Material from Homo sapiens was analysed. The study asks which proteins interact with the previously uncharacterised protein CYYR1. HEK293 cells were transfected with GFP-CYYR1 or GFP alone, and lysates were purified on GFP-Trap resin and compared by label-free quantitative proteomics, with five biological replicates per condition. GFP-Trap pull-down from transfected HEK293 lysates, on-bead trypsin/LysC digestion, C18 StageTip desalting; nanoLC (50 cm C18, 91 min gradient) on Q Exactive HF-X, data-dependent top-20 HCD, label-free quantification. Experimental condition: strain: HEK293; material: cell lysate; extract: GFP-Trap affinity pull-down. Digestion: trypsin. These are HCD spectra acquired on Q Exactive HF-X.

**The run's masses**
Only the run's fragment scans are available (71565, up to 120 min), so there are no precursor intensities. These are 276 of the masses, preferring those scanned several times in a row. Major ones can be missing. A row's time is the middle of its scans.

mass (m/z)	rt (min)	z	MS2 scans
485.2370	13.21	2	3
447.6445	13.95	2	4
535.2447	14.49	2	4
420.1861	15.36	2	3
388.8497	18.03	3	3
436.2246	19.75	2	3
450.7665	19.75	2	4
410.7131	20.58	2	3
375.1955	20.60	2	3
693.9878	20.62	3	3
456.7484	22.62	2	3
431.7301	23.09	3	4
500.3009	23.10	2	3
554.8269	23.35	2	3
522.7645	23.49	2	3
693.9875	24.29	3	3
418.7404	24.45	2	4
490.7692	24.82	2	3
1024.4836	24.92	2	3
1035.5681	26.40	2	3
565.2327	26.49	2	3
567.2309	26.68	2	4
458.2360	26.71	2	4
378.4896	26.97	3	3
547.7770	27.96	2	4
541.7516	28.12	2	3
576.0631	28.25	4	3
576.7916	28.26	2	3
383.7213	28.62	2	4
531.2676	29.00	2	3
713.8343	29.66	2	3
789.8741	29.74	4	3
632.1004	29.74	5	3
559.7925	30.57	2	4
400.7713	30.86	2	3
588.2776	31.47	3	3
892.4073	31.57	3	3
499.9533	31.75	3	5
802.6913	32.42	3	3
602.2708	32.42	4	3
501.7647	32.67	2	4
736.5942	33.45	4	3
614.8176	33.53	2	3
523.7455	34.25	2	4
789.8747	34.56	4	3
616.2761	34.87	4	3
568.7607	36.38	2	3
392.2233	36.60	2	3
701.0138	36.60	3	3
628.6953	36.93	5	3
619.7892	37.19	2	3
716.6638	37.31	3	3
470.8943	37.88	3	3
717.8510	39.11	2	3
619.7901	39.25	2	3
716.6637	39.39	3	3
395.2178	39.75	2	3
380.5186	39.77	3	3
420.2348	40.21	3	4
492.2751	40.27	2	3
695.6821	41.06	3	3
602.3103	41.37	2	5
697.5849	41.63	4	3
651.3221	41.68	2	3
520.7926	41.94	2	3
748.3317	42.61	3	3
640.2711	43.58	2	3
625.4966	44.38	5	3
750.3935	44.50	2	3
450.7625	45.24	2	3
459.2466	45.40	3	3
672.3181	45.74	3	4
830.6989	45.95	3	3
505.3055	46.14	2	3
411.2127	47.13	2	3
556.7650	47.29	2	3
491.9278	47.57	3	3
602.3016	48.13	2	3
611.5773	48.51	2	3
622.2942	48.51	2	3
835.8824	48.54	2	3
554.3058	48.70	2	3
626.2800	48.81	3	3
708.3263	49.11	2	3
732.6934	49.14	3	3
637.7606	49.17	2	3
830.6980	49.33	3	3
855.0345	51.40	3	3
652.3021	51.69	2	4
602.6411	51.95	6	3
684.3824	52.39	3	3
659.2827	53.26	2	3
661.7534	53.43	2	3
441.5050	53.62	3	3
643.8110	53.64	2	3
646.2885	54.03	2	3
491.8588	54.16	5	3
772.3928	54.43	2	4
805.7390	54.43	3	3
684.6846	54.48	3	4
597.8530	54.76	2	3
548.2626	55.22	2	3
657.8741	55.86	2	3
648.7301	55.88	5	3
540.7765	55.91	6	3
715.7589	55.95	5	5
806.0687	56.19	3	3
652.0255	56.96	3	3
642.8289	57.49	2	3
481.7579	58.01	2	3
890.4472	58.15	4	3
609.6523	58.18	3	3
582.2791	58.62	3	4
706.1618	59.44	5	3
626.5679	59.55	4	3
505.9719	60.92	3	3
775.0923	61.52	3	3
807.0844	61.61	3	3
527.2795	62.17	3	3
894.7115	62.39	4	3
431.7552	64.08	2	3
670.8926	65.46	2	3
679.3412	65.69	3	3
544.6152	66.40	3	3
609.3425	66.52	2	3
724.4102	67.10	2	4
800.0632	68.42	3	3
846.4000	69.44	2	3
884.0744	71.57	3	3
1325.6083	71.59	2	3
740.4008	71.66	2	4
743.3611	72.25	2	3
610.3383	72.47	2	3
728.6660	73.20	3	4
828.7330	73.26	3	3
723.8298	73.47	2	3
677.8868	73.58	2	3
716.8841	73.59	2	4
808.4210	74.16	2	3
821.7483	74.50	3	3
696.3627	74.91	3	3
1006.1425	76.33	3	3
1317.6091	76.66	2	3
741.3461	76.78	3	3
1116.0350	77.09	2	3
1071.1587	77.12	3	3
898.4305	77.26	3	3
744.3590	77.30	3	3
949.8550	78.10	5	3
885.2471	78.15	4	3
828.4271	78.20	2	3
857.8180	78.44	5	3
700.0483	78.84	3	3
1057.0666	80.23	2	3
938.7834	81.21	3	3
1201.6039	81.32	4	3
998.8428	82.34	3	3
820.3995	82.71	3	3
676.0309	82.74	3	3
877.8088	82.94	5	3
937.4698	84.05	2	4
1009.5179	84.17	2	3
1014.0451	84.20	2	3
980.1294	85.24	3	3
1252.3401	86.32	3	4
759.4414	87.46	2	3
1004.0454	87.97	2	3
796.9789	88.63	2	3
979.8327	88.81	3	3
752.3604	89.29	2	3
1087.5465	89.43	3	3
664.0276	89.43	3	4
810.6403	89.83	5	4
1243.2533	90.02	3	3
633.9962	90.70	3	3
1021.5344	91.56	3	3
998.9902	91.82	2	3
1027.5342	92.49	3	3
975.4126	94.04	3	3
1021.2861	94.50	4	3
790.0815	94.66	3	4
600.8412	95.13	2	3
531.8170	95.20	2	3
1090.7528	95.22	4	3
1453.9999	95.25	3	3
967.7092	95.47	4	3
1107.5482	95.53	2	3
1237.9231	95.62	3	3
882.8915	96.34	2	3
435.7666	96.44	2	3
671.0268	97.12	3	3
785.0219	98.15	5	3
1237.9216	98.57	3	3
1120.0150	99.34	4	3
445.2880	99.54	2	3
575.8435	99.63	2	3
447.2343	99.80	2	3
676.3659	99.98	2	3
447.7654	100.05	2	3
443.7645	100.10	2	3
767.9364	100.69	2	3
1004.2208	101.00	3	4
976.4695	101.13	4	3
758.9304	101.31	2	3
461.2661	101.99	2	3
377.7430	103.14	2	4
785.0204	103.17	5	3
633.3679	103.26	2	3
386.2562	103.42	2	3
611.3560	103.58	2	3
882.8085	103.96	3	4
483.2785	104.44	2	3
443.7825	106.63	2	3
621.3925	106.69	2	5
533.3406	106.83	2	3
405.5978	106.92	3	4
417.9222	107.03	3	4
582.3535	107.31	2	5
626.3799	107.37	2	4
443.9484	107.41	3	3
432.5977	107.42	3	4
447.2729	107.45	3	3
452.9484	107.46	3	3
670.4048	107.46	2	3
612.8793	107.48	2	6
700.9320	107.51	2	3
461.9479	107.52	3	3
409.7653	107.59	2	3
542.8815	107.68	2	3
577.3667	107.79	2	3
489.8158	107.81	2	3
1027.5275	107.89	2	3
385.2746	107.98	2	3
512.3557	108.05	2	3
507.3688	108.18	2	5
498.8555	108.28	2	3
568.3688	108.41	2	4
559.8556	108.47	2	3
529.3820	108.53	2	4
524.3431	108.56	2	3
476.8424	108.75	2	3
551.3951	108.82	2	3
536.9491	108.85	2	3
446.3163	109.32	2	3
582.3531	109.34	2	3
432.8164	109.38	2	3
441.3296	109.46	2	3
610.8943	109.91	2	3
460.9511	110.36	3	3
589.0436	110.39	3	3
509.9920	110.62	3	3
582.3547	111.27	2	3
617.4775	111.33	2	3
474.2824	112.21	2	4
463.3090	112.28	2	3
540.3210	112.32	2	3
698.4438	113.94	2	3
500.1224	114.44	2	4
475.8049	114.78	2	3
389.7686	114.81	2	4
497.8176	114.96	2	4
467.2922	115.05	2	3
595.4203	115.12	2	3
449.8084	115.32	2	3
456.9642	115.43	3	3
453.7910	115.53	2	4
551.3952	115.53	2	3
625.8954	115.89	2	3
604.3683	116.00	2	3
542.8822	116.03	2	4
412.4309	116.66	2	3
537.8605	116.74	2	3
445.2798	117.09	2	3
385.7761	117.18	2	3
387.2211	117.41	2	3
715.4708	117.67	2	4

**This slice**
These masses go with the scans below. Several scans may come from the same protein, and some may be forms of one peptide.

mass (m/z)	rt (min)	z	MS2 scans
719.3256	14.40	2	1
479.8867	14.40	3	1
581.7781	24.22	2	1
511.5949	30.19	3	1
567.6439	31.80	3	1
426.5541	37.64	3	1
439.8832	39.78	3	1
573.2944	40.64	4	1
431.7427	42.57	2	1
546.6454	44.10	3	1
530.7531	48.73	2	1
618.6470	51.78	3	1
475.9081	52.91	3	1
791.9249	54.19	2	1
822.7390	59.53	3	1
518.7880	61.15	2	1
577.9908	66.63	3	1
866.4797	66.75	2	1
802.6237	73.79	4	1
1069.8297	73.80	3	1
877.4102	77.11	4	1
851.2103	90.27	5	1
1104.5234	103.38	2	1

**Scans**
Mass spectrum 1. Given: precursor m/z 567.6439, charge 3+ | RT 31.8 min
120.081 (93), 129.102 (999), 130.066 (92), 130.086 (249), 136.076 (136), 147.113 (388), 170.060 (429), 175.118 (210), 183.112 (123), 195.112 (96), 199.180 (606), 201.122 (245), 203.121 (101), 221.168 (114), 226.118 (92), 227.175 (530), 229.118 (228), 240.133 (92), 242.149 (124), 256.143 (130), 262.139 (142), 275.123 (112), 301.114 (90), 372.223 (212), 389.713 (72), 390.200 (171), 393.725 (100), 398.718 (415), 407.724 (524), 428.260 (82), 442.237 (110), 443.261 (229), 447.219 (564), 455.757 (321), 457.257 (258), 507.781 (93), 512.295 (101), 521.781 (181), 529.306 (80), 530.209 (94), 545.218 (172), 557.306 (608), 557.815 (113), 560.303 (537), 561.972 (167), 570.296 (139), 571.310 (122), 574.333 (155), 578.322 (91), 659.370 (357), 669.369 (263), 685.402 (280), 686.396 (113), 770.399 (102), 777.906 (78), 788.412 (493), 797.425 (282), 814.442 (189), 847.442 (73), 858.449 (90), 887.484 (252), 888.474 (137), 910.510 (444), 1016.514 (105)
Ions assigned: 147.11 y1; 262.14 y2; 390.20 y4; 447.22 y5; 560.30 y6; 659.37 y7; 788.41 y8; 887.48 y9; 1016.51 y10; 428.26 b4; 557.31 b5; 685.40 b6; 814.44 b7; 407.72 b7(2+); 457.26 b8(2+); 521.78 b9(2+); 571.31 b10(2+); 777.91 b15(2+); 129.10 y1-H2O; 130.09 y1-NH3; 770.40 y8-H2O; 797.43 b7-NH3; 398.72 b7-H2O(2+); 529.31 a5; 561.97 p-NH3(3+); 201.12 EV-CO internal; 229.12 EV internal; 301.11 GGAD internal
Call: RLGTEKEVEVIGGADK (prob. 99%)
Protein: Thymidine kinase, cytosolic (TK1, P04183)

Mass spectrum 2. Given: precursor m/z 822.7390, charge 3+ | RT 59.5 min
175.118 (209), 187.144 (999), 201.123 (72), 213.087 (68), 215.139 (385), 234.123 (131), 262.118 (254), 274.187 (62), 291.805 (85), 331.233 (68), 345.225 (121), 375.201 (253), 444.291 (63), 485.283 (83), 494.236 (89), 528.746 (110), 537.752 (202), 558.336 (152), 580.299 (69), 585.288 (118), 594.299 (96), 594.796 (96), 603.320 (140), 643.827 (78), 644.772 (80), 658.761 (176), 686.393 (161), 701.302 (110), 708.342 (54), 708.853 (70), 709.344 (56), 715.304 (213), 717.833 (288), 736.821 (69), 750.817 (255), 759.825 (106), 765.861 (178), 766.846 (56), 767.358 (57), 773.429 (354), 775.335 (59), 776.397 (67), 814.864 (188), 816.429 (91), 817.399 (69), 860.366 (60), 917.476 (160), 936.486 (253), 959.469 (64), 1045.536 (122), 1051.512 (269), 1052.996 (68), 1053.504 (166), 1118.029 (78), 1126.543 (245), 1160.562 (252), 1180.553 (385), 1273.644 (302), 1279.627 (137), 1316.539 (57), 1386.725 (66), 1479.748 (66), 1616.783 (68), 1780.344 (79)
Ions assigned: 175.12 y1; 274.19 y2; 345.23 y3; 444.29 y4; 558.34 y5; 686.39 y6; 773.43 y7; 936.49 y8; 1051.51 y9; 1180.55 y10; 1279.63 y11; 1479.75 y13; 1616.78 y14; 1053.00 y18(2+); 1126.54 y19(2+); 215.14 b2; 494.24 b8(2+); 537.75 b9(2+); 594.30 b10(2+); 643.83 b11(2+); 708.34 b12(2+); 765.86 b13(2+); 1118.03 y19-NH3(2+); 528.75 b9-H2O(2+); 585.29 b10-H2O(2+); 187.14 a2; 201.12 SL internal; 594.80 b10(2+) 13C; 1053.50 y18(2+) 13C
Call: TLFSTHYHSLVEDYSQNVAVR (prob. 99%)
Protein: DNA mismatch repair protein Msh6 (MSH6, P52701)

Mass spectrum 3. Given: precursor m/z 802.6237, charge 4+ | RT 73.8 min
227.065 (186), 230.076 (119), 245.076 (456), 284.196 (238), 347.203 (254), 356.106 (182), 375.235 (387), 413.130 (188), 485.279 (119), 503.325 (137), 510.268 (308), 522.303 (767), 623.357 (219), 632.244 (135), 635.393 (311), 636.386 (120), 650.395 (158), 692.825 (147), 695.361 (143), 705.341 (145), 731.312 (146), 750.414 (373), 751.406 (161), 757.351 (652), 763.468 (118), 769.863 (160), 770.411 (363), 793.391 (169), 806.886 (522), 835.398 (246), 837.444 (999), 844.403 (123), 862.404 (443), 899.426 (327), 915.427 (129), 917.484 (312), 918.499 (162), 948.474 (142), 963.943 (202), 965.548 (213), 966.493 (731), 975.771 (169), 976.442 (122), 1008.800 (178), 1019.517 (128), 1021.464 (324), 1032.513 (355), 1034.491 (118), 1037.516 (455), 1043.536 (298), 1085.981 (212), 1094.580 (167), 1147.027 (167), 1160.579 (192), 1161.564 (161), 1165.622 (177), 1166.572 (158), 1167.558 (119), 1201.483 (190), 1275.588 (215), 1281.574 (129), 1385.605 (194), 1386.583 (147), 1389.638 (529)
Ions assigned: 375.24 y3; 522.30 y4; 635.39 y5; 750.41 y6; 837.44 y7; 966.49 y8; 1037.52 y9; 1166.57 y10; 769.86 y13(2+); 1043.54 b9; 692.83 b12(2+); 757.35 b13(2+); 806.89 b14(2+); 835.40 b15(2+); 899.43 b16(2+); 963.94 b17(2+); 1021.46 b18(2+); 1085.98 b19(2+); 948.47 y8-H2O; 1019.52 y9-H2O; 510.27 y9-H2O(2+); 227.07 ED-H2O internal; 245.08 ED internal; 284.20 ALV internal
Call: KALVLDCHYPEDEVGQEDEAESDIFSIR (prob. 99%)
Protein: Complement component 1 Q subcomponent-binding protein, mitochondrial (C1QBP, Q07021)
Looks chimeric with: TINDQDFFLYTAR/2 at m/z 802.39, with 347.20 y3; 917.48 y7; 1032.51 y8; 1160.58 y9; 1389.64 y11

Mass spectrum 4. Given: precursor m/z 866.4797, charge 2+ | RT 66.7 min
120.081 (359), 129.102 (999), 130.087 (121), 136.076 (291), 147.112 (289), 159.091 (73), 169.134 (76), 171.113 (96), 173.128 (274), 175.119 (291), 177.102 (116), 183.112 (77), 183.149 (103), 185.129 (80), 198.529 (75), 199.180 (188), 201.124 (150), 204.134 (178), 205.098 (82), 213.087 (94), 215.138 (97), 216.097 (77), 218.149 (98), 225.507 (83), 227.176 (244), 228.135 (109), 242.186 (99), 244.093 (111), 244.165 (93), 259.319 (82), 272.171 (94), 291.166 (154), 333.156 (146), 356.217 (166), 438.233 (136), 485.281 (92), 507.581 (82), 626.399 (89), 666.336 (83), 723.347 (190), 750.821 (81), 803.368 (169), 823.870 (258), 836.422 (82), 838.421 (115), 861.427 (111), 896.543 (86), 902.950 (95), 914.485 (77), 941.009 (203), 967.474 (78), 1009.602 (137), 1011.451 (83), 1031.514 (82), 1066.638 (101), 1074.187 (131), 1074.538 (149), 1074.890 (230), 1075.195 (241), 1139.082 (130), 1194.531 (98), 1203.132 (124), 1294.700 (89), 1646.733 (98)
Ions assigned: 147.11 y1; 204.13 y2; 291.17 y3; 438.23 y4; 666.34 y6; 723.35 y7; 836.42 y8; 896.54 b8; 1009.60 b9; 1066.64 b10; 129.10 y1-H2O; 130.09 y1-NH3; 120.08 immonium F
Call: TRGQIQVILGPMFSGK (prob. 90%)
Protein: Thymidine kinase, cytosolic (TK1, P04183)

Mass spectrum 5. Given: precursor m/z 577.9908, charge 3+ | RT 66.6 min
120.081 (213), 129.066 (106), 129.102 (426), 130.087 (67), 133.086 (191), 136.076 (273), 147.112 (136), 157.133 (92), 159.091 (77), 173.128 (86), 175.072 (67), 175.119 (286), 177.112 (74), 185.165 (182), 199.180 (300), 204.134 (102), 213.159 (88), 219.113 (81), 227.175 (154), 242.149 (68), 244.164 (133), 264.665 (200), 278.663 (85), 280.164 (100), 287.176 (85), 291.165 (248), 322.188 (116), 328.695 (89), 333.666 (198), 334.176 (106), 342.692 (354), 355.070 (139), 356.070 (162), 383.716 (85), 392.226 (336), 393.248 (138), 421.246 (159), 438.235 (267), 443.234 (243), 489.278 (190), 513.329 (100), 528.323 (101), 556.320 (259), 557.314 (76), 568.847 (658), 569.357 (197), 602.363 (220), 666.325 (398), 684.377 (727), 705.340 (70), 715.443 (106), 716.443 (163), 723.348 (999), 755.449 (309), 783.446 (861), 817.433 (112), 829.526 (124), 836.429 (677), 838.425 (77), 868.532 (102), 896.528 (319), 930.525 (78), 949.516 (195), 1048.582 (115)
The same neutral mass as scan 4, at another charge and at about the same time. Recurring here: that scan's b8, y1, y2, y3, y4, y6, y7 and y8.
Ions assigned: 147.11 y1; 204.13 y2; 291.17 y3; 438.24 y4; 666.33 y6; 333.67 y6(2+); 723.35 y7; 836.43 y8; 949.52 y9; 1048.58 y10; 443.23 b4; 556.32 b5; 278.66 b5(2+); 684.38 b6; 342.69 b6(2+); 783.45 b7; 392.23 b7(2+); 896.53 b8; 129.10 y1-H2O; 130.09 y1-NH3; 705.34 y7-H2O; 334.18 b6-NH3(2+); 383.72 b7-NH3(2+); 528.32 a5; 755.45 a7; 868.53 a8; 185.17 VI-CO internal; 199.18 IL-CO internal; 213.16 VI internal; 227.18 IL internal; 242.15 QI internal; 120.08 immonium F
Call: TRGQIQVILGPMFSGK (prob. 99%)
Protein: Thymidine kinase, cytosolic (TK1, P04183)

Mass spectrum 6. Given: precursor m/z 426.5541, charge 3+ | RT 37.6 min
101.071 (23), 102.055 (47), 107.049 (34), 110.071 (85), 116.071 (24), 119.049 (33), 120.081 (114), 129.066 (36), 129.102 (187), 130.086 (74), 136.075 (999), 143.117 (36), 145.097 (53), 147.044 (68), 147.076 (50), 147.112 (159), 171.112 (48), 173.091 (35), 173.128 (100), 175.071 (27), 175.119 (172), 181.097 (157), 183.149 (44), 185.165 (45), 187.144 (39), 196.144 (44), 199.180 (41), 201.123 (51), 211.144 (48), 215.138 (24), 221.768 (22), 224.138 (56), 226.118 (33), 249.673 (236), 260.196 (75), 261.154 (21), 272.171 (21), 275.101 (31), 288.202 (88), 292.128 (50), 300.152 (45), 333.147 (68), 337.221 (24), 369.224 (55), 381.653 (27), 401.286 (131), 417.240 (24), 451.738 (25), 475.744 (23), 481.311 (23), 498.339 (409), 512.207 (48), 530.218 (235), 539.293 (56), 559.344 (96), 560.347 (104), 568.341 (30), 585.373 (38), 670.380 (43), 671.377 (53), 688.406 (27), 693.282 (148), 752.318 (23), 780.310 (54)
Ions assigned: 175.12 y1; 288.20 y2; 401.29 y3; 498.34 y4; 249.67 y4(2+); 585.37 y5; 530.22 b4; 693.28 b5; 780.31 b6; 481.31 y4-NH3; 568.34 y5-NH3; 512.21 b4-H2O; 381.65 b6-H2O(2+); 102.06 a1; 752.32 a6; 183.15 PL-CO internal; 211.14 PL internal; 136.08 immonium Y
Call: EREDYSPLIR (prob. 99%)
Protein: Ubiquitin-protein ligase E3A (UBE3A, Q05086)

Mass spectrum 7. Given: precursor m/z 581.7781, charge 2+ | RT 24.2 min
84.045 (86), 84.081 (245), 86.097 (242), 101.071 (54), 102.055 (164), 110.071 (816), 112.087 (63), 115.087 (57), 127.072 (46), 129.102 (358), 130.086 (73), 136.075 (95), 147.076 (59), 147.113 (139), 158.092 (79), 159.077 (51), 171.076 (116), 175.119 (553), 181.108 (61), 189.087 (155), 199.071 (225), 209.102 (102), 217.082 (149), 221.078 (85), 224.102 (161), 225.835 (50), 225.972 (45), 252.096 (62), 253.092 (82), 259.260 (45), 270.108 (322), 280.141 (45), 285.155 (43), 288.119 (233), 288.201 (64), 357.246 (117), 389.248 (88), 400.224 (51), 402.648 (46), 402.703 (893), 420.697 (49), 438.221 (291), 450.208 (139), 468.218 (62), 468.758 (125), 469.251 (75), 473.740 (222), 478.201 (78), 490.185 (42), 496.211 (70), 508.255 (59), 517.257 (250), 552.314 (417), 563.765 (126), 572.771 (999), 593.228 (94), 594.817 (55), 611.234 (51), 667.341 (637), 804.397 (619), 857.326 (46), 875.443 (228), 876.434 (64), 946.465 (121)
Ions assigned: 175.12 y1; 288.20 y2; 389.25 y3; 552.31 y4; 667.34 y5; 804.40 y6; 402.70 y6(2+); 875.44 y7; 438.22 y7(2+); 946.47 y8; 473.74 y8(2+); 517.26 y9(2+); 217.08 b2; 288.12 b3; 496.21 b5; 611.23 b6; 158.09 y1-NH3; 508.26 y9-H2O(2+); 199.07 b2-H2O; 270.11 b3-H2O; 478.20 b5-H2O; 593.23 b6-H2O; 102.06 a1; 189.09 a2; 468.22 a5; 572.77 p-H2O(2+); 159.08 SA internal; 181.11 AH-CO internal; 209.10 AH internal; 253.09 HD internal; 280.14 AAH internal; 84.05 immonium E-H2O; 86.10 immonium L/I; 110.07 immonium H; 112.09 immonium R-NH3; 136.08 immonium Y
Call: ESAAHDYTLR (prob. 99%)
Protein: Tyrosine-protein phosphatase non-receptor type 11 (PTPN11, Q06124)

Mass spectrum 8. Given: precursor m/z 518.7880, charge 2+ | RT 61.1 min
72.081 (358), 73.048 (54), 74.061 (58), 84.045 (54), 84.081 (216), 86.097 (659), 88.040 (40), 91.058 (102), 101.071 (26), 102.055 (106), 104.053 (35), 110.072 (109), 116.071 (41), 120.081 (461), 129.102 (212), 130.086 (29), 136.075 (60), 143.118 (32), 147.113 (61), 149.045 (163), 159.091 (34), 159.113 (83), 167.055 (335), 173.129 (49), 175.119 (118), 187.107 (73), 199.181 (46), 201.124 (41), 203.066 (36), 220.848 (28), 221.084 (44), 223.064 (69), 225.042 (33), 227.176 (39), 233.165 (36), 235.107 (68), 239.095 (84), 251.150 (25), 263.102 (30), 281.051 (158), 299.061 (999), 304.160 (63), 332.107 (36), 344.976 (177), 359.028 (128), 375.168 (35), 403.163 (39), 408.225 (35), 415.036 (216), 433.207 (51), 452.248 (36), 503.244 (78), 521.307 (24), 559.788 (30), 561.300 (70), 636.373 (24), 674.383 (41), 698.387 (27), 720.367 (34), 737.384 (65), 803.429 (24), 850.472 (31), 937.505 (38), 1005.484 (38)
Ions assigned: 147.11 y1; 408.23 y4; 521.31 y5; 737.38 y7; 850.47 y8; 937.51 y9; 187.11 b2; 129.10 y1-H2O; 130.09 y1-NH3; 720.37 y7-NH3; 159.11 a2; 72.08 immonium V; 84.05 immonium E-H2O; 84.08 immonium K-NH3; 86.10 immonium L/I; 102.06 immonium E; 120.08 immonium F
Call: VSLSEIGFGK (prob. 99%)
Protein: Cyclin-dependent kinase 16 (CDK16, Q00536)

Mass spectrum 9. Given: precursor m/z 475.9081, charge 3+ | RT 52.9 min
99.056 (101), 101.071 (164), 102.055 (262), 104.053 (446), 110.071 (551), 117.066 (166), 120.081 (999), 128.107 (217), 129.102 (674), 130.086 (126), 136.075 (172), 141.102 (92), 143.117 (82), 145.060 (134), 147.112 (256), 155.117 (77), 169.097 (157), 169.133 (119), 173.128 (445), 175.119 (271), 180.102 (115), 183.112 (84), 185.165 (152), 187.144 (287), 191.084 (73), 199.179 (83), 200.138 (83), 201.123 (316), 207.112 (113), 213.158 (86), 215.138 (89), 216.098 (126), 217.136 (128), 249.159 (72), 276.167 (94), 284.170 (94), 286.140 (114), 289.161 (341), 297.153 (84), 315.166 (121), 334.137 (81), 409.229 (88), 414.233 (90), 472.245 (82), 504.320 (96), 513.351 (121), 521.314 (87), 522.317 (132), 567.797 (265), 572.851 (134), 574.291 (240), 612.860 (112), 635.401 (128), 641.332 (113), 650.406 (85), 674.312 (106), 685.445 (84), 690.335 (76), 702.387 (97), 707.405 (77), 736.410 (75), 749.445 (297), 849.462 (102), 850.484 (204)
Ions assigned: 175.12 y1; 289.16 y2; 574.29 y5; 702.39 y6; 849.46 y7; 567.80 y10(2+); 641.33 y11(2+); 145.06 b2; 117.07 a2; 286.14 GEV internal; 334.14 FGE internal; 414.23 KGID internal; 102.06 immonium E; 120.08 immonium F
Call: GSFGEVFKGIDNR (prob. 99%)
Protein: Serine/threonine-protein kinase 24 (STK24, Q9Y6E0) (or a close relative)

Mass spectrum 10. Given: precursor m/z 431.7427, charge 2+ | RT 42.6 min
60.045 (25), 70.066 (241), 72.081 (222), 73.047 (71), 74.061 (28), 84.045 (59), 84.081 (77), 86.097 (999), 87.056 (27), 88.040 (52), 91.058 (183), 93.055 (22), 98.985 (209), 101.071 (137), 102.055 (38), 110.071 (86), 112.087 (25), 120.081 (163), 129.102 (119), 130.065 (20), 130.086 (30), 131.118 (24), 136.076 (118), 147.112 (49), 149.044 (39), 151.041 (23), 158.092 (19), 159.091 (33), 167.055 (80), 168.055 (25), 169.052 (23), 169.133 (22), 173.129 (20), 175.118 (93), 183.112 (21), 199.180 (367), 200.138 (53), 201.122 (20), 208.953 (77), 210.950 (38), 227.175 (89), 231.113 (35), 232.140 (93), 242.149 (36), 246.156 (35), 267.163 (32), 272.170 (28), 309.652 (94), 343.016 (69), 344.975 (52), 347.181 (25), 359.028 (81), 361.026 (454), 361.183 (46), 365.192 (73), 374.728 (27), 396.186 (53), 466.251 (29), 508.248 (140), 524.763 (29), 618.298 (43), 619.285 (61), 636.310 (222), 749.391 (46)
Ions assigned: 175.12 y1; 232.14 y2; 361.18 y3; 508.25 y4; 636.31 y5; 749.39 y6; 227.18 b2; 158.09 y1-NH3; 618.30 y5-H2O; 619.29 y5-NH3; 309.65 y5-H2O(2+); 199.18 a2; 242.15 LQ internal; 84.05 immonium E-H2O; 86.10 immonium L/I; 101.07 immonium Q; 102.06 immonium E; 112.09 immonium R-NH3; 120.08 immonium F
Call: LLQFEGR (prob. 99%)
Protein: Cyclin-dependent kinase 16 (CDK16, Q00536)

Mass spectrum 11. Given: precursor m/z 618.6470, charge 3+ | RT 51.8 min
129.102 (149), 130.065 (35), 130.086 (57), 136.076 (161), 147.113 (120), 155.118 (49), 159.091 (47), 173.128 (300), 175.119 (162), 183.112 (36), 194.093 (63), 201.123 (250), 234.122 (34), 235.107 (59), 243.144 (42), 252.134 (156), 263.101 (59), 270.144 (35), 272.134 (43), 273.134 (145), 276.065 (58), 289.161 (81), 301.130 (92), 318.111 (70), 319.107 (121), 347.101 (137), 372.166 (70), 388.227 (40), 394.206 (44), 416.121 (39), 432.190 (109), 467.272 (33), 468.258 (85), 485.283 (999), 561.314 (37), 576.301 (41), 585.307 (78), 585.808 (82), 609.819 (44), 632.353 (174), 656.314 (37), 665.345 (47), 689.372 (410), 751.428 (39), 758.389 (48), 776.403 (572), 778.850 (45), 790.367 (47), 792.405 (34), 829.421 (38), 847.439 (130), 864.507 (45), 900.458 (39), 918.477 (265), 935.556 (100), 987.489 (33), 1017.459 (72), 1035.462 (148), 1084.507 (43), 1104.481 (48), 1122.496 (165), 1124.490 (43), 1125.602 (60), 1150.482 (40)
Ions assigned: 147.11 y1; 665.35 y11(2+); 263.10 b2; 129.10 y1-H2O; 130.09 y1-NH3; 235.11 a2; 136.08 immonium Y
Call: FDYVAQQEQELDIKK (prob. 60%) / something else (prob. 40%)
Protein: SH2/SH3 adapter protein NCK1 (NCK1, P16333), if the peptide is right

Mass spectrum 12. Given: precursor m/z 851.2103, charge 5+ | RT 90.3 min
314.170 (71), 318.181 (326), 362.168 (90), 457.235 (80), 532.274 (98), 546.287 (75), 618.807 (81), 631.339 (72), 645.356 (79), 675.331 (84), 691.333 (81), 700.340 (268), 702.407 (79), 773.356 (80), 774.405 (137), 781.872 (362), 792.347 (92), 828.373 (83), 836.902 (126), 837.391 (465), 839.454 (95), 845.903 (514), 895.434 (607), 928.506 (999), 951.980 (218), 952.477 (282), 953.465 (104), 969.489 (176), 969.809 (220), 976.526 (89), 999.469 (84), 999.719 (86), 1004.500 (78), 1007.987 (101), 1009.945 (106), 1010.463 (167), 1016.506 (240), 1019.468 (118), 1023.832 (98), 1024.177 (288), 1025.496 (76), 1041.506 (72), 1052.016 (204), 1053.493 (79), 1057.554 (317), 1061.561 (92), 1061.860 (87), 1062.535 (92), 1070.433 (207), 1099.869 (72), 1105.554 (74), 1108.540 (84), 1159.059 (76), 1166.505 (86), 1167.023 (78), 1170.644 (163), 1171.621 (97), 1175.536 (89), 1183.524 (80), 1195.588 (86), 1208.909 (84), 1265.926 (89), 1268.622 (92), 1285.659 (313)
Ions assigned: 702.41 y6; 839.45 y7; 976.53 y8; 1105.55 y9; 618.81 y10(2+); 700.34 y11(2+); 781.87 y12(2+); 845.90 y13(2+); 895.43 y14(2+); 951.98 y15(2+); 1016.51 y16(2+); 1052.02 y17(2+); 1108.54 y18(2+); 1159.06 y19(2+); 969.49 y25(3+); 1023.83 y26(3+); 1099.87 y28(3+); 1265.93 y32(3+); 457.24 b4; 792.35 b7; 1070.43 b9; 1183.52 b10; 1175.54 b21(2+); 691.33 y11-H2O(2+); 773.36 y12-NH3(2+); 836.90 y13-H2O(2+); 837.39 y13-NH3(2+); 1007.99 y16-NH3(2+); 1166.51 b10-NH3; 1009.95 b18-H2O(2+); 1010.46 b18-NH3(2+); 1167.02 b21-NH3(2+); 314.17 LAE internal; 952.48 y15(2+) 13C
Call: IQNTGDYYDLYGGEKFATLAELVQYYMEHHGQLKEK (prob. 99%)
Protein: Tyrosine-protein phosphatase non-receptor type 11 (PTPN11, Q06124)
Looks chimeric with: AVFVDLEPTVIDEVR/2 at m/z 851.46, with 318.18 b3; 532.27 b5; 631.34 y5; 645.36 b6; 928.51 y8; 1285.66 y11

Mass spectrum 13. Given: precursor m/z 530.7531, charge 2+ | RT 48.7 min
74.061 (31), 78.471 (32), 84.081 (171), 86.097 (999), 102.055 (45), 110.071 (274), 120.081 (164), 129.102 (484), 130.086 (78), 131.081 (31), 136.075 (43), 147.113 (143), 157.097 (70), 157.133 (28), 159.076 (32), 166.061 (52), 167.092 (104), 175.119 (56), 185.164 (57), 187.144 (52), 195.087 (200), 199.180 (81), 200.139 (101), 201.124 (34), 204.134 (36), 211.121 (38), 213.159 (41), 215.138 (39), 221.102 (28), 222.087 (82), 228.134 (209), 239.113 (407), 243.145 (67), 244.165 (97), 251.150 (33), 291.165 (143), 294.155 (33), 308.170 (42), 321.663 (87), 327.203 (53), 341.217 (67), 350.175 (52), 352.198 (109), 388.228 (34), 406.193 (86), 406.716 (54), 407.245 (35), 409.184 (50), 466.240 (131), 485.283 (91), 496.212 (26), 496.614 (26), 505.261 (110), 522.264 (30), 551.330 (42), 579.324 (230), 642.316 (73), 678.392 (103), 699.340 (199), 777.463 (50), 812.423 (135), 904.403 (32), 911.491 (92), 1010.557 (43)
Ions assigned: 147.11 y1; 244.17 y2; 904.40 y8; 157.10 b2; 130.09 y1-NH3; 129.10 a2; 84.08 immonium K-NH3; 86.10 immonium L/I
Call: GVDCDIDVPK (prob. 90%)
Protein: Tyrosine-protein phosphatase non-receptor type 11 (PTPN11, Q06124)

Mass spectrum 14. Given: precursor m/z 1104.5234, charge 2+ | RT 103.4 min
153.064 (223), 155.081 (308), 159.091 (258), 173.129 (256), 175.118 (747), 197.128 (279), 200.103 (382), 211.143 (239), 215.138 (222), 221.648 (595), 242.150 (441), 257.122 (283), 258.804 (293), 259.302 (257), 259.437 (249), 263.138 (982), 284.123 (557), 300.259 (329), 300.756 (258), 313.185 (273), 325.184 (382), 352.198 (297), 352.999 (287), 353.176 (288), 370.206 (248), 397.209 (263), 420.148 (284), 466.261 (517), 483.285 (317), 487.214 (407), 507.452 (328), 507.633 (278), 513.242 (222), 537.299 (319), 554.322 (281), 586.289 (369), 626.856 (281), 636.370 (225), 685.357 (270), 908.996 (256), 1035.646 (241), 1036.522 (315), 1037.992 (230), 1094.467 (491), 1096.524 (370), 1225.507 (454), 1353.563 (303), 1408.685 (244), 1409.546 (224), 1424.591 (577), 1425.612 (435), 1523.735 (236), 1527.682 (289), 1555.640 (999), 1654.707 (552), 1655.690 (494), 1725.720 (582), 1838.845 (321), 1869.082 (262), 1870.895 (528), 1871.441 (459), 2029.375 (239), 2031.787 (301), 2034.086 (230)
Ions assigned: 175.12 y1; 1225.51 y11; 1353.56 y12; 1424.59 y13; 1555.64 y14; 1654.71 y15; 1725.72 y16; 1838.85 y17; 200.10 b2; 257.12 b3; 370.21 b4; 483.29 b5; 554.32 b6; 352.20 b4-H2O; 353.18 b4-NH3; 466.26 b5-NH3; 537.30 b6-NH3; 636.37 b7-NH3; 242.15 AGL internal
Call: QAGLLAVMAQM[Oxidation]GCYVPAE[Dehydrated]VCR (prob. 45%) / QAGLLAVMAQMGCYVP[Oxidation]AE[Dehydrated]VCR (prob. 35%) / something else (prob. 20%)
Protein: DNA mismatch repair protein Msh6 (MSH6, P52701), if the peptide is right

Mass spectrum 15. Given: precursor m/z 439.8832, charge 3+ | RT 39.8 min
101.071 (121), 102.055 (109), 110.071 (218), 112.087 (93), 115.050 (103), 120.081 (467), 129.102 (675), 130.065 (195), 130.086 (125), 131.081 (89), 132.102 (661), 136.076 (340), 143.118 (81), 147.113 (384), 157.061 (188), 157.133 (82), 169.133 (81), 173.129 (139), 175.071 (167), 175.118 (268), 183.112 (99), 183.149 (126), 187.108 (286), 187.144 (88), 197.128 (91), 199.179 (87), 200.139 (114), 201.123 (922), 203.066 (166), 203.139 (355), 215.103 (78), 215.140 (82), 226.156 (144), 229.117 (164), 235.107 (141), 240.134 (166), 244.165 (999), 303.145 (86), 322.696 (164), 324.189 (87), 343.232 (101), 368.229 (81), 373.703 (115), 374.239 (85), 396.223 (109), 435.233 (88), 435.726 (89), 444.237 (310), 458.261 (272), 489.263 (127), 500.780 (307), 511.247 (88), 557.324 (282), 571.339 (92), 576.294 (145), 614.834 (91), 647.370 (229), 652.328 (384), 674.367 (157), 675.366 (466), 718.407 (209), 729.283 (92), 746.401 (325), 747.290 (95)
Ions assigned: 147.11 y1; 244.17 y2; 343.23 y3; 458.26 y4; 571.34 y5; 747.29 b7; 129.10 y1-H2O; 130.09 y1-NH3; 226.16 y2-H2O; 240.13 b2-H2O; 396.22 b4-H2O; 511.25 b5-H2O; 729.28 b7-H2O; 102.06 a1
Call: EKGVDCDIDVPK (prob. 90%)
Protein: Tyrosine-protein phosphatase non-receptor type 11 (PTPN11, Q06124)

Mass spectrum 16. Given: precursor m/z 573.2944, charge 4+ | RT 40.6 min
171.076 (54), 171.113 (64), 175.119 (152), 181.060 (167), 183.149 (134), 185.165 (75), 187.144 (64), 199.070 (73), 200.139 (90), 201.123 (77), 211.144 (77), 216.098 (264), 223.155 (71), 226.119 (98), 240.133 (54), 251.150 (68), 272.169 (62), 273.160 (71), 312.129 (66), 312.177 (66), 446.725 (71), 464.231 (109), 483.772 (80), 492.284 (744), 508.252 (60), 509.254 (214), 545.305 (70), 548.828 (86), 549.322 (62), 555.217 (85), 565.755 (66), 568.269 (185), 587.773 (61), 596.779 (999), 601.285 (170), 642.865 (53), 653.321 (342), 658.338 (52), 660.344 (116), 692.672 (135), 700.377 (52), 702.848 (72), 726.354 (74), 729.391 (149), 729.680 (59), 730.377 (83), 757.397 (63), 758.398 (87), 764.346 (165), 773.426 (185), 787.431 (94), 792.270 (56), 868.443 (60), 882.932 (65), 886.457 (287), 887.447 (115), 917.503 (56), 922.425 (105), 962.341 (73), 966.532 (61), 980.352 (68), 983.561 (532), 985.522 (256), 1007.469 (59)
Ions assigned: 175.12 y1; 464.23 y4; 601.29 y5; 764.35 y6; 446.73 y7(2+); 1007.47 y8; 568.27 y10(2+); 596.78 y11(2+); 653.32 y12(2+); 702.85 y13(2+); 726.35 y20(3+); 171.11 b2; 658.34 b6; 757.40 b7; 886.46 b8; 985.52 b9; 587.77 y11-H2O(2+); 868.44 b8-H2O
Call: LGTEKEVEVIGGADKYHSVCR (prob. 99%)
Protein: Thymidine kinase, cytosolic (TK1, P04183)

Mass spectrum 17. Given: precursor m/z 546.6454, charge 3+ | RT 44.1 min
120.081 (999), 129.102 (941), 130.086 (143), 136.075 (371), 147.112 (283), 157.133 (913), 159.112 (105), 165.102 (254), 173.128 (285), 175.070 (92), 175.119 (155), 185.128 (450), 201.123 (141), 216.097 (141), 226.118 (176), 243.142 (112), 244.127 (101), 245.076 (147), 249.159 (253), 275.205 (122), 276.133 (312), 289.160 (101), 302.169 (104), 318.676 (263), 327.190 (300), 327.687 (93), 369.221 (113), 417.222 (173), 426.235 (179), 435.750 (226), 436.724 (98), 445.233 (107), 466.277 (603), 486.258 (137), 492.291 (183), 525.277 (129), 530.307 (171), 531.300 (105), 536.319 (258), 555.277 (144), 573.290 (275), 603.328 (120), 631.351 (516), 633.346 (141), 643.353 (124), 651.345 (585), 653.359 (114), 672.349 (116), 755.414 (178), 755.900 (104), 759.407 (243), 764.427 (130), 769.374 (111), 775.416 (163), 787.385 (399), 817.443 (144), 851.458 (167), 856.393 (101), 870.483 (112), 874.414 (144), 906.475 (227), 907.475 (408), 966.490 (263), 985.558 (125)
Ions assigned: 147.11 y1; 775.42 y7; 985.56 y9; 755.41 y14(2+); 327.19 b6(2+); 129.10 y1-H2O; 130.09 y1-NH3; 870.48 y8-H2O; 435.75 y8-H2O(2+); 318.68 b6-NH3(2+)
Call: KGPRVDPLETELGVK (prob. 90%)
Protein: Ubiquitin-protein ligase E3A (UBE3A, Q05086)
Looks chimeric with: AIFQTIQNR/2 at m/z 545.80, with 175.12 y1; 185.13 b2; 289.16 y2; 417.22 y3; 631.35 y5; 759.41 y6; 906.48 y7

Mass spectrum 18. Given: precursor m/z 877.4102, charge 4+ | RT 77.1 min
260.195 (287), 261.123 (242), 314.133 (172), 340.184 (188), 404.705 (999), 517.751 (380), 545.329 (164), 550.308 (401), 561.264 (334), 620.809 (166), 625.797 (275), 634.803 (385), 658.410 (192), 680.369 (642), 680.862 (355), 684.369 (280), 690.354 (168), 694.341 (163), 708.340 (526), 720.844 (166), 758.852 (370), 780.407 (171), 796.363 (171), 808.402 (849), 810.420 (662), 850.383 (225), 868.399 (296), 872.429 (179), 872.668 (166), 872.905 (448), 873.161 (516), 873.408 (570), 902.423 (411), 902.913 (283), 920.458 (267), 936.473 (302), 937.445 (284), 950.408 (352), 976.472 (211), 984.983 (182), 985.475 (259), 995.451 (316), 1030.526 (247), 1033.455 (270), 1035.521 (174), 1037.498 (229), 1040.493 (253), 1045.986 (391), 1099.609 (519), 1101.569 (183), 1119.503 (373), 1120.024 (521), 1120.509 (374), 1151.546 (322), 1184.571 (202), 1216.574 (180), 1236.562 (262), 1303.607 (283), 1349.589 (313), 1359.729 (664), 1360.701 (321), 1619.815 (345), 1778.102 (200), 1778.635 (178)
Ions assigned: 260.20 y2; 545.33 y5; 658.41 y6; 1030.53 y10; 1101.57 y11; 1216.57 y12; 1303.61 y13; 720.84 y14(2+); 902.42 y17(2+); 995.45 y18(2+); 1045.99 y19(2+); 1119.50 y20(2+); 1236.56 y22(2+); 1349.59 y24(2+); 550.31 b4; 340.18 b5(2+); 808.40 b6; 404.71 b6(2+); 517.75 b8(2+); 561.26 b9(2+); 634.80 b10(2+); 708.34 b11(2+); 758.85 b12(2+); 1033.46 b16(2+); 1120.51 b29(3+); 625.80 b10-H2O(2+); 780.41 a6; 872.67 p-H2O(4+); 872.91 p-NH3(4+); 314.13 PES internal; 873.16 p-NH3(4+) 13C; 873.41 p-NH3(4+) 13C2
Call: KRQHEEPESFFTWFTDHSDAGADELGEVIK as its M+1 isotope (prob. 99%)
Protein: Protein SET (SET, Q01105)

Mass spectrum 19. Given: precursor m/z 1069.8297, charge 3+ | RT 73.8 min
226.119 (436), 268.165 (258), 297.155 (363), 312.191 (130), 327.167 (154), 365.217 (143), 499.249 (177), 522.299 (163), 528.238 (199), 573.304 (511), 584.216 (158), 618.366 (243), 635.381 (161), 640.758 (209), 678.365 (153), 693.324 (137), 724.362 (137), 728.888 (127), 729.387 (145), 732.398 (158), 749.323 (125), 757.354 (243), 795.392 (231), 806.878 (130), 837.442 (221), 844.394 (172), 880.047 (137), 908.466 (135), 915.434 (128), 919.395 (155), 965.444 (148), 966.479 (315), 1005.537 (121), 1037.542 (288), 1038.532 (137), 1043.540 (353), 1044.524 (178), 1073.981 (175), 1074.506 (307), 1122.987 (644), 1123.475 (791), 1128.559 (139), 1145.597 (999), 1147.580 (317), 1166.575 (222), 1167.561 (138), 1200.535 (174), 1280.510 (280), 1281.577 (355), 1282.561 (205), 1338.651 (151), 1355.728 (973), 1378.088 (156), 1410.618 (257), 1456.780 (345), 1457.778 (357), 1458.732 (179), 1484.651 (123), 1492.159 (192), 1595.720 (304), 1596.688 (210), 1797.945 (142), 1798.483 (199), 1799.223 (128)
The same neutral mass as scan 3, in a different charge state and at about the same time. Recurring here: scan 3's b9, b13(2+), b14(2+), y4, y5, y7, y8 and y10.
Ions assigned: 522.30 y4; 635.38 y5; 837.44 y7; 966.48 y8; 1037.54 y9; 1166.58 y10; 1281.58 y11; 1410.62 y12; 1595.72 y14; 1043.54 b9; 757.35 b13(2+); 806.88 b14(2+); 618.37 y5-NH3; 732.40 y6-H2O; 1073.98 y19-H2O(2+); 312.19 b6-NH3(2+)
Call: KALVLDCHYPEDEVGQEDEAESDIFSIR (prob. 90%)
Protein: Complement component 1 Q subcomponent-binding protein, mitochondrial (C1QBP, Q07021)

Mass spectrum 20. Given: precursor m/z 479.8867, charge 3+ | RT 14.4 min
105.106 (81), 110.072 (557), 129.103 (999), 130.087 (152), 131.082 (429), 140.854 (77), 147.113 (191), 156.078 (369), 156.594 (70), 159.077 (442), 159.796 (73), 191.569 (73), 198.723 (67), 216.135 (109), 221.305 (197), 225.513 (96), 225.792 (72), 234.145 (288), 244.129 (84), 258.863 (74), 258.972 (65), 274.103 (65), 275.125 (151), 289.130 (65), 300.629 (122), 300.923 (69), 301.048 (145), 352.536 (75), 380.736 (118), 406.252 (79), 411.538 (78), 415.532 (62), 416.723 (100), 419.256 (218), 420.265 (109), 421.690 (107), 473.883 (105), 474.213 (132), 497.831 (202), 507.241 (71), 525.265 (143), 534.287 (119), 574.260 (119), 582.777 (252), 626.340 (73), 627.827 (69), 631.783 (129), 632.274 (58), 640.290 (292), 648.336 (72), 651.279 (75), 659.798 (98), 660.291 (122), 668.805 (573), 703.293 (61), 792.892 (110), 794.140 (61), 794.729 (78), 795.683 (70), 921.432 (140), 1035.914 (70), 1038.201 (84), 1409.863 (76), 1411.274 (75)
Ions assigned: 147.11 y1; 234.15 y2; 419.26 y4; 534.29 y5; 648.34 y6; 921.43 y9; 525.27 y10(2+); 582.78 y11(2+); 640.29 y12(2+); 668.81 y13(2+); 159.08 b2; 274.10 b3; 703.29 b7; 129.10 y1-H2O; 130.09 y1-NH3; 216.14 y2-H2O; 574.26 y11-NH3(2+); 631.78 y12-NH3(2+); 659.80 y13-H2O(2+); 660.29 y13-NH3(2+); 131.08 a2; 473.88 p-H2O(3+); 474.21 p-NH3(3+); 244.13 DK internal
Call: TGDDKGESNDGKSK (prob. 99%)
Protein: Tyrosine-protein phosphatase non-receptor type 11 (PTPN11, Q06124)

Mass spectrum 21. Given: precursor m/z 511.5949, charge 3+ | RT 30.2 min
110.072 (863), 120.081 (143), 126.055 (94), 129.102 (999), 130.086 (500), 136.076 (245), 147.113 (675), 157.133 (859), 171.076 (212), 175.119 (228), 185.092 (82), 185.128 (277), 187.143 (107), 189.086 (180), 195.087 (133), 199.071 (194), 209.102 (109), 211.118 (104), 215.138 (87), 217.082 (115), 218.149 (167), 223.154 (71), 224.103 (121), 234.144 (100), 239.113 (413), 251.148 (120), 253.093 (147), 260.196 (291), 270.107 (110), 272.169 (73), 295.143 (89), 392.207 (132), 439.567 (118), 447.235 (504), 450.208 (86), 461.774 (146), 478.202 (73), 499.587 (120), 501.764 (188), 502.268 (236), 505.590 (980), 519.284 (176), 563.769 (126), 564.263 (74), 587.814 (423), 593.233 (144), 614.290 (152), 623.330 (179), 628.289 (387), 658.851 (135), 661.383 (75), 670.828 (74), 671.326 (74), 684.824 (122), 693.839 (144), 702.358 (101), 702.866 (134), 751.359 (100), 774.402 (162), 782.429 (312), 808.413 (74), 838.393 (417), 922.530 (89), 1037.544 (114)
Relative to scan 7, this peptide measures about 370.22 Da heavier. The peaks in common include that scan's b2. Shifted by that mass, divided by the ion's charge: that scan's y4 to 922.53 (y7 here), y6(2+) to 587.81 (y9(2+) here), y7(2+) to 623.33 (y10(2+) here), y8(2+) to 658.85 (y11(2+) here), y9(2+) to 702.36 (y12(2+) here).
Ions assigned: 147.11 y1; 260.20 y2; 922.53 y7; 461.77 y7(2+); 519.28 y8(2+); 587.81 y9(2+); 623.33 y10(2+); 658.85 y11(2+); 439.57 y11(3+); 702.36 y12(2+); 217.08 b2; 693.84 b12(2+); 129.10 y1-H2O; 130.09 y1-NH3; 199.07 b2-H2O; 270.11 b3-H2O; 478.20 b5-H2O; 593.23 b6-H2O; 563.77 b10-H2O(2+); 564.26 b10-NH3(2+); 628.29 b11-H2O(2+); 684.82 b12-H2O(2+); 189.09 a2; 505.59 p-H2O(3+); 187.14 TL-CO internal; 209.10 AH internal; 215.14 TL internal; 253.09 HD internal; 110.07 immonium H; 136.08 immonium Y; 702.87 y12(2+) 13C
Call: ESAAHDYTLRELK (prob. 99%)
Protein: Tyrosine-protein phosphatase non-receptor type 11 (PTPN11, Q06124)

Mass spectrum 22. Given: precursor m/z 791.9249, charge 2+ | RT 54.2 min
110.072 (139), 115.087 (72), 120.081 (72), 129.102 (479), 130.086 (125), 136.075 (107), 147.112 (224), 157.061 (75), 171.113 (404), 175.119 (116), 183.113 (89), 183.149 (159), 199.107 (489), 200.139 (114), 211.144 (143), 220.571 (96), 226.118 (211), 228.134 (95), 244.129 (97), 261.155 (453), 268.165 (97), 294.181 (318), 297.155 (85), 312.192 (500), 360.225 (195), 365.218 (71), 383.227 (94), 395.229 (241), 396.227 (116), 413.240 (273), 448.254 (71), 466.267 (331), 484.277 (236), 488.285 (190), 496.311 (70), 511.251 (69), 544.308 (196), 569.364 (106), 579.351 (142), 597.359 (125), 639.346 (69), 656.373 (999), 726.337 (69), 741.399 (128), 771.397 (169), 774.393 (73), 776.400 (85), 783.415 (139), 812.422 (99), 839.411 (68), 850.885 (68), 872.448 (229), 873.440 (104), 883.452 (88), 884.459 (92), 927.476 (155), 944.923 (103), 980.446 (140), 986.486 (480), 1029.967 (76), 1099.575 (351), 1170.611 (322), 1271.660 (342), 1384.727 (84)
Ions assigned: 147.11 y1; 261.16 y2; 360.23 y3; 488.29 y5; 656.37 y7; 771.40 y8; 872.45 y9; 986.49 y10; 1099.58 y11; 1170.61 y12; 1271.66 y13; 741.40 y15(2+); 199.11 b2; 312.19 b3; 413.24 b4; 484.28 b5; 597.36 b6; 927.48 b9; 129.10 y1-H2O; 130.09 y1-NH3; 244.13 y2-NH3; 639.35 y7-NH3; 294.18 b3-H2O; 395.23 b4-H2O; 466.27 b5-H2O; 579.35 b6-H2O; 171.11 a2; 569.36 a6; 783.42 p-NH3(2+); 183.15 PL-CO internal; 200.14 LN-CO internal; 211.14 PL internal; 226.12 PAG internal; 228.13 LN internal; 297.16 PAGA internal; 383.23 PLTA internal; 396.23 PAGAV internal; 496.31 PLTAL internal
Call: TPLTALNTDPAGAVNK (prob. 99%)
Protein: DNA-binding protein inhibitor ID-4 (ID4, P47928)

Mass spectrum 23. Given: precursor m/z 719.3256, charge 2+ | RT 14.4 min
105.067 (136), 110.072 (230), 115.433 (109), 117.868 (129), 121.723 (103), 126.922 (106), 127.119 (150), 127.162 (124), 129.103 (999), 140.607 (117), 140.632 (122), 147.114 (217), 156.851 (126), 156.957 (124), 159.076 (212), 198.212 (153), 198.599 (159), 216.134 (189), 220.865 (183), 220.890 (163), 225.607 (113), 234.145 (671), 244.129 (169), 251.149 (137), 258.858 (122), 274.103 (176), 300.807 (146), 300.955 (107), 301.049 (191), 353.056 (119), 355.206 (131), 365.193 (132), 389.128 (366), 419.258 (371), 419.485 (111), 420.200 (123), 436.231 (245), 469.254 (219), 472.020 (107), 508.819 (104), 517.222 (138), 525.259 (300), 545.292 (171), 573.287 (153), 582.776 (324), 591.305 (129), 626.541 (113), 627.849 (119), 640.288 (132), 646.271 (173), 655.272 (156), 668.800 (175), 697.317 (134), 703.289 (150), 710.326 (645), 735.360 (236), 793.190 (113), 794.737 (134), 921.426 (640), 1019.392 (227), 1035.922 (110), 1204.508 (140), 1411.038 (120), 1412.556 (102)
Same neutral mass as scan 20, at another charge and at about the same time. Recurring here: that scan's y1, y2, y4, y9, y10(2+), y11(2+), y12(2+) and y13(2+).
Ions assigned: 147.11 y1; 234.15 y2; 419.26 y4; 735.36 y7; 921.43 y9; 525.26 y10(2+); 582.78 y11(2+); 640.29 y12(2+); 668.80 y13(2+); 159.08 b2; 274.10 b3; 389.13 b4; 517.22 b5; 703.29 b7; 1019.39 b10; 1204.51 b12; 646.27 b13(2+); 129.10 y1-H2O; 216.13 y2-H2O; 710.33 p-H2O(2+); 244.13 DK internal
Call: TGDDKGESNDGKSK (prob. 99%)
Protein: Tyrosine-protein phosphatase non-receptor type 11 (PTPN11, Q06124)

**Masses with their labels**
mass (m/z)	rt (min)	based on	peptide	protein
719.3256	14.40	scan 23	TGDDKGESNDGKSK	PTPN11
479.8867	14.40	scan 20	TGDDKGESNDGKSK	PTPN11
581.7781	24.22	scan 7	ESAAHDYTLR	PTPN11
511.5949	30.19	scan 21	ESAAHDYTLRELK	PTPN11
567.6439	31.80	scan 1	RLGTEKEVEVIGGADK	TK1
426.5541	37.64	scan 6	EREDYSPLIR	UBE3A
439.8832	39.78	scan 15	EKGVDCDIDVPK	PTPN11
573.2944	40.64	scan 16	LGTEKEVEVIGGADKYHSVCR	TK1
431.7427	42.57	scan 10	LLQFEGR	CDK16
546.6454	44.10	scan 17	KGPRVDPLETELGVK	UBE3A
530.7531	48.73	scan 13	GVDCDIDVPK	PTPN11
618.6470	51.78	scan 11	FDYVAQQEQELDIKK (uncertain)	NCK1, if the peptide is right
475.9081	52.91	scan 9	GSFGEVFKGIDNR	STK24 (or a close relative)
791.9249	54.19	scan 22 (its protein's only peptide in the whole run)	TPLTALNTDPAGAVNK	ID4 (rests on one peptide)
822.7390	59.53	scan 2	TLFSTHYHSLVEDYSQNVAVR	MSH6
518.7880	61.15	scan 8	VSLSEIGFGK	CDK16
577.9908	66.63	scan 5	TRGQIQVILGPMFSGK	TK1
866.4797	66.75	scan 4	TRGQIQVILGPMFSGK	TK1
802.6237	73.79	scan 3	KALVLDCHYPEDEVGQEDEAESDIFSIR	C1QBP
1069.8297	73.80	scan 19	KALVLDCHYPEDEVGQEDEAESDIFSIR	C1QBP
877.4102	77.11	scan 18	KRQHEEPESFFTWFTDHSDAGADELGEVIK as its M+1 isotope	SET
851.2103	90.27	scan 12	IQNTGDYYDLYGGEKFATLAELVQYYMEHHGQLKEK	PTPN11
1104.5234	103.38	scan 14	QAGLLAVMAQM[Oxidation]GCYVPAE[Dehydrated]VCR (only a guess)	MSH6, if the peptide is right

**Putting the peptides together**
- Scans 1, 4, 5 and 16: 3 peptides of Thymidine kinase, cytosolic (TK1, P04183). These scans cover residues 17-32 and 165-186 of its 234 residues.
- Scans 6 and 17: 2 peptides of Ubiquitin-protein ligase E3A (UBE3A, Q05086). These scans cover residues 142-151 and 421-435 of its 875 residues.
- Scans 7, 12, 13, 15, 20, 21 and 23: 6 peptides of Tyrosine-protein phosphatase non-receptor type 11 (PTPN11, Q06124). These scans cover residues 56-91, 153-166, 390-402 and 481-492 of its 593 residues.
- Scans 8 and 10: 2 peptides of Cyclin-dependent kinase 16 (CDK16, Q00536). These scans cover residues 152-161 and 426-432 of its 496 residues.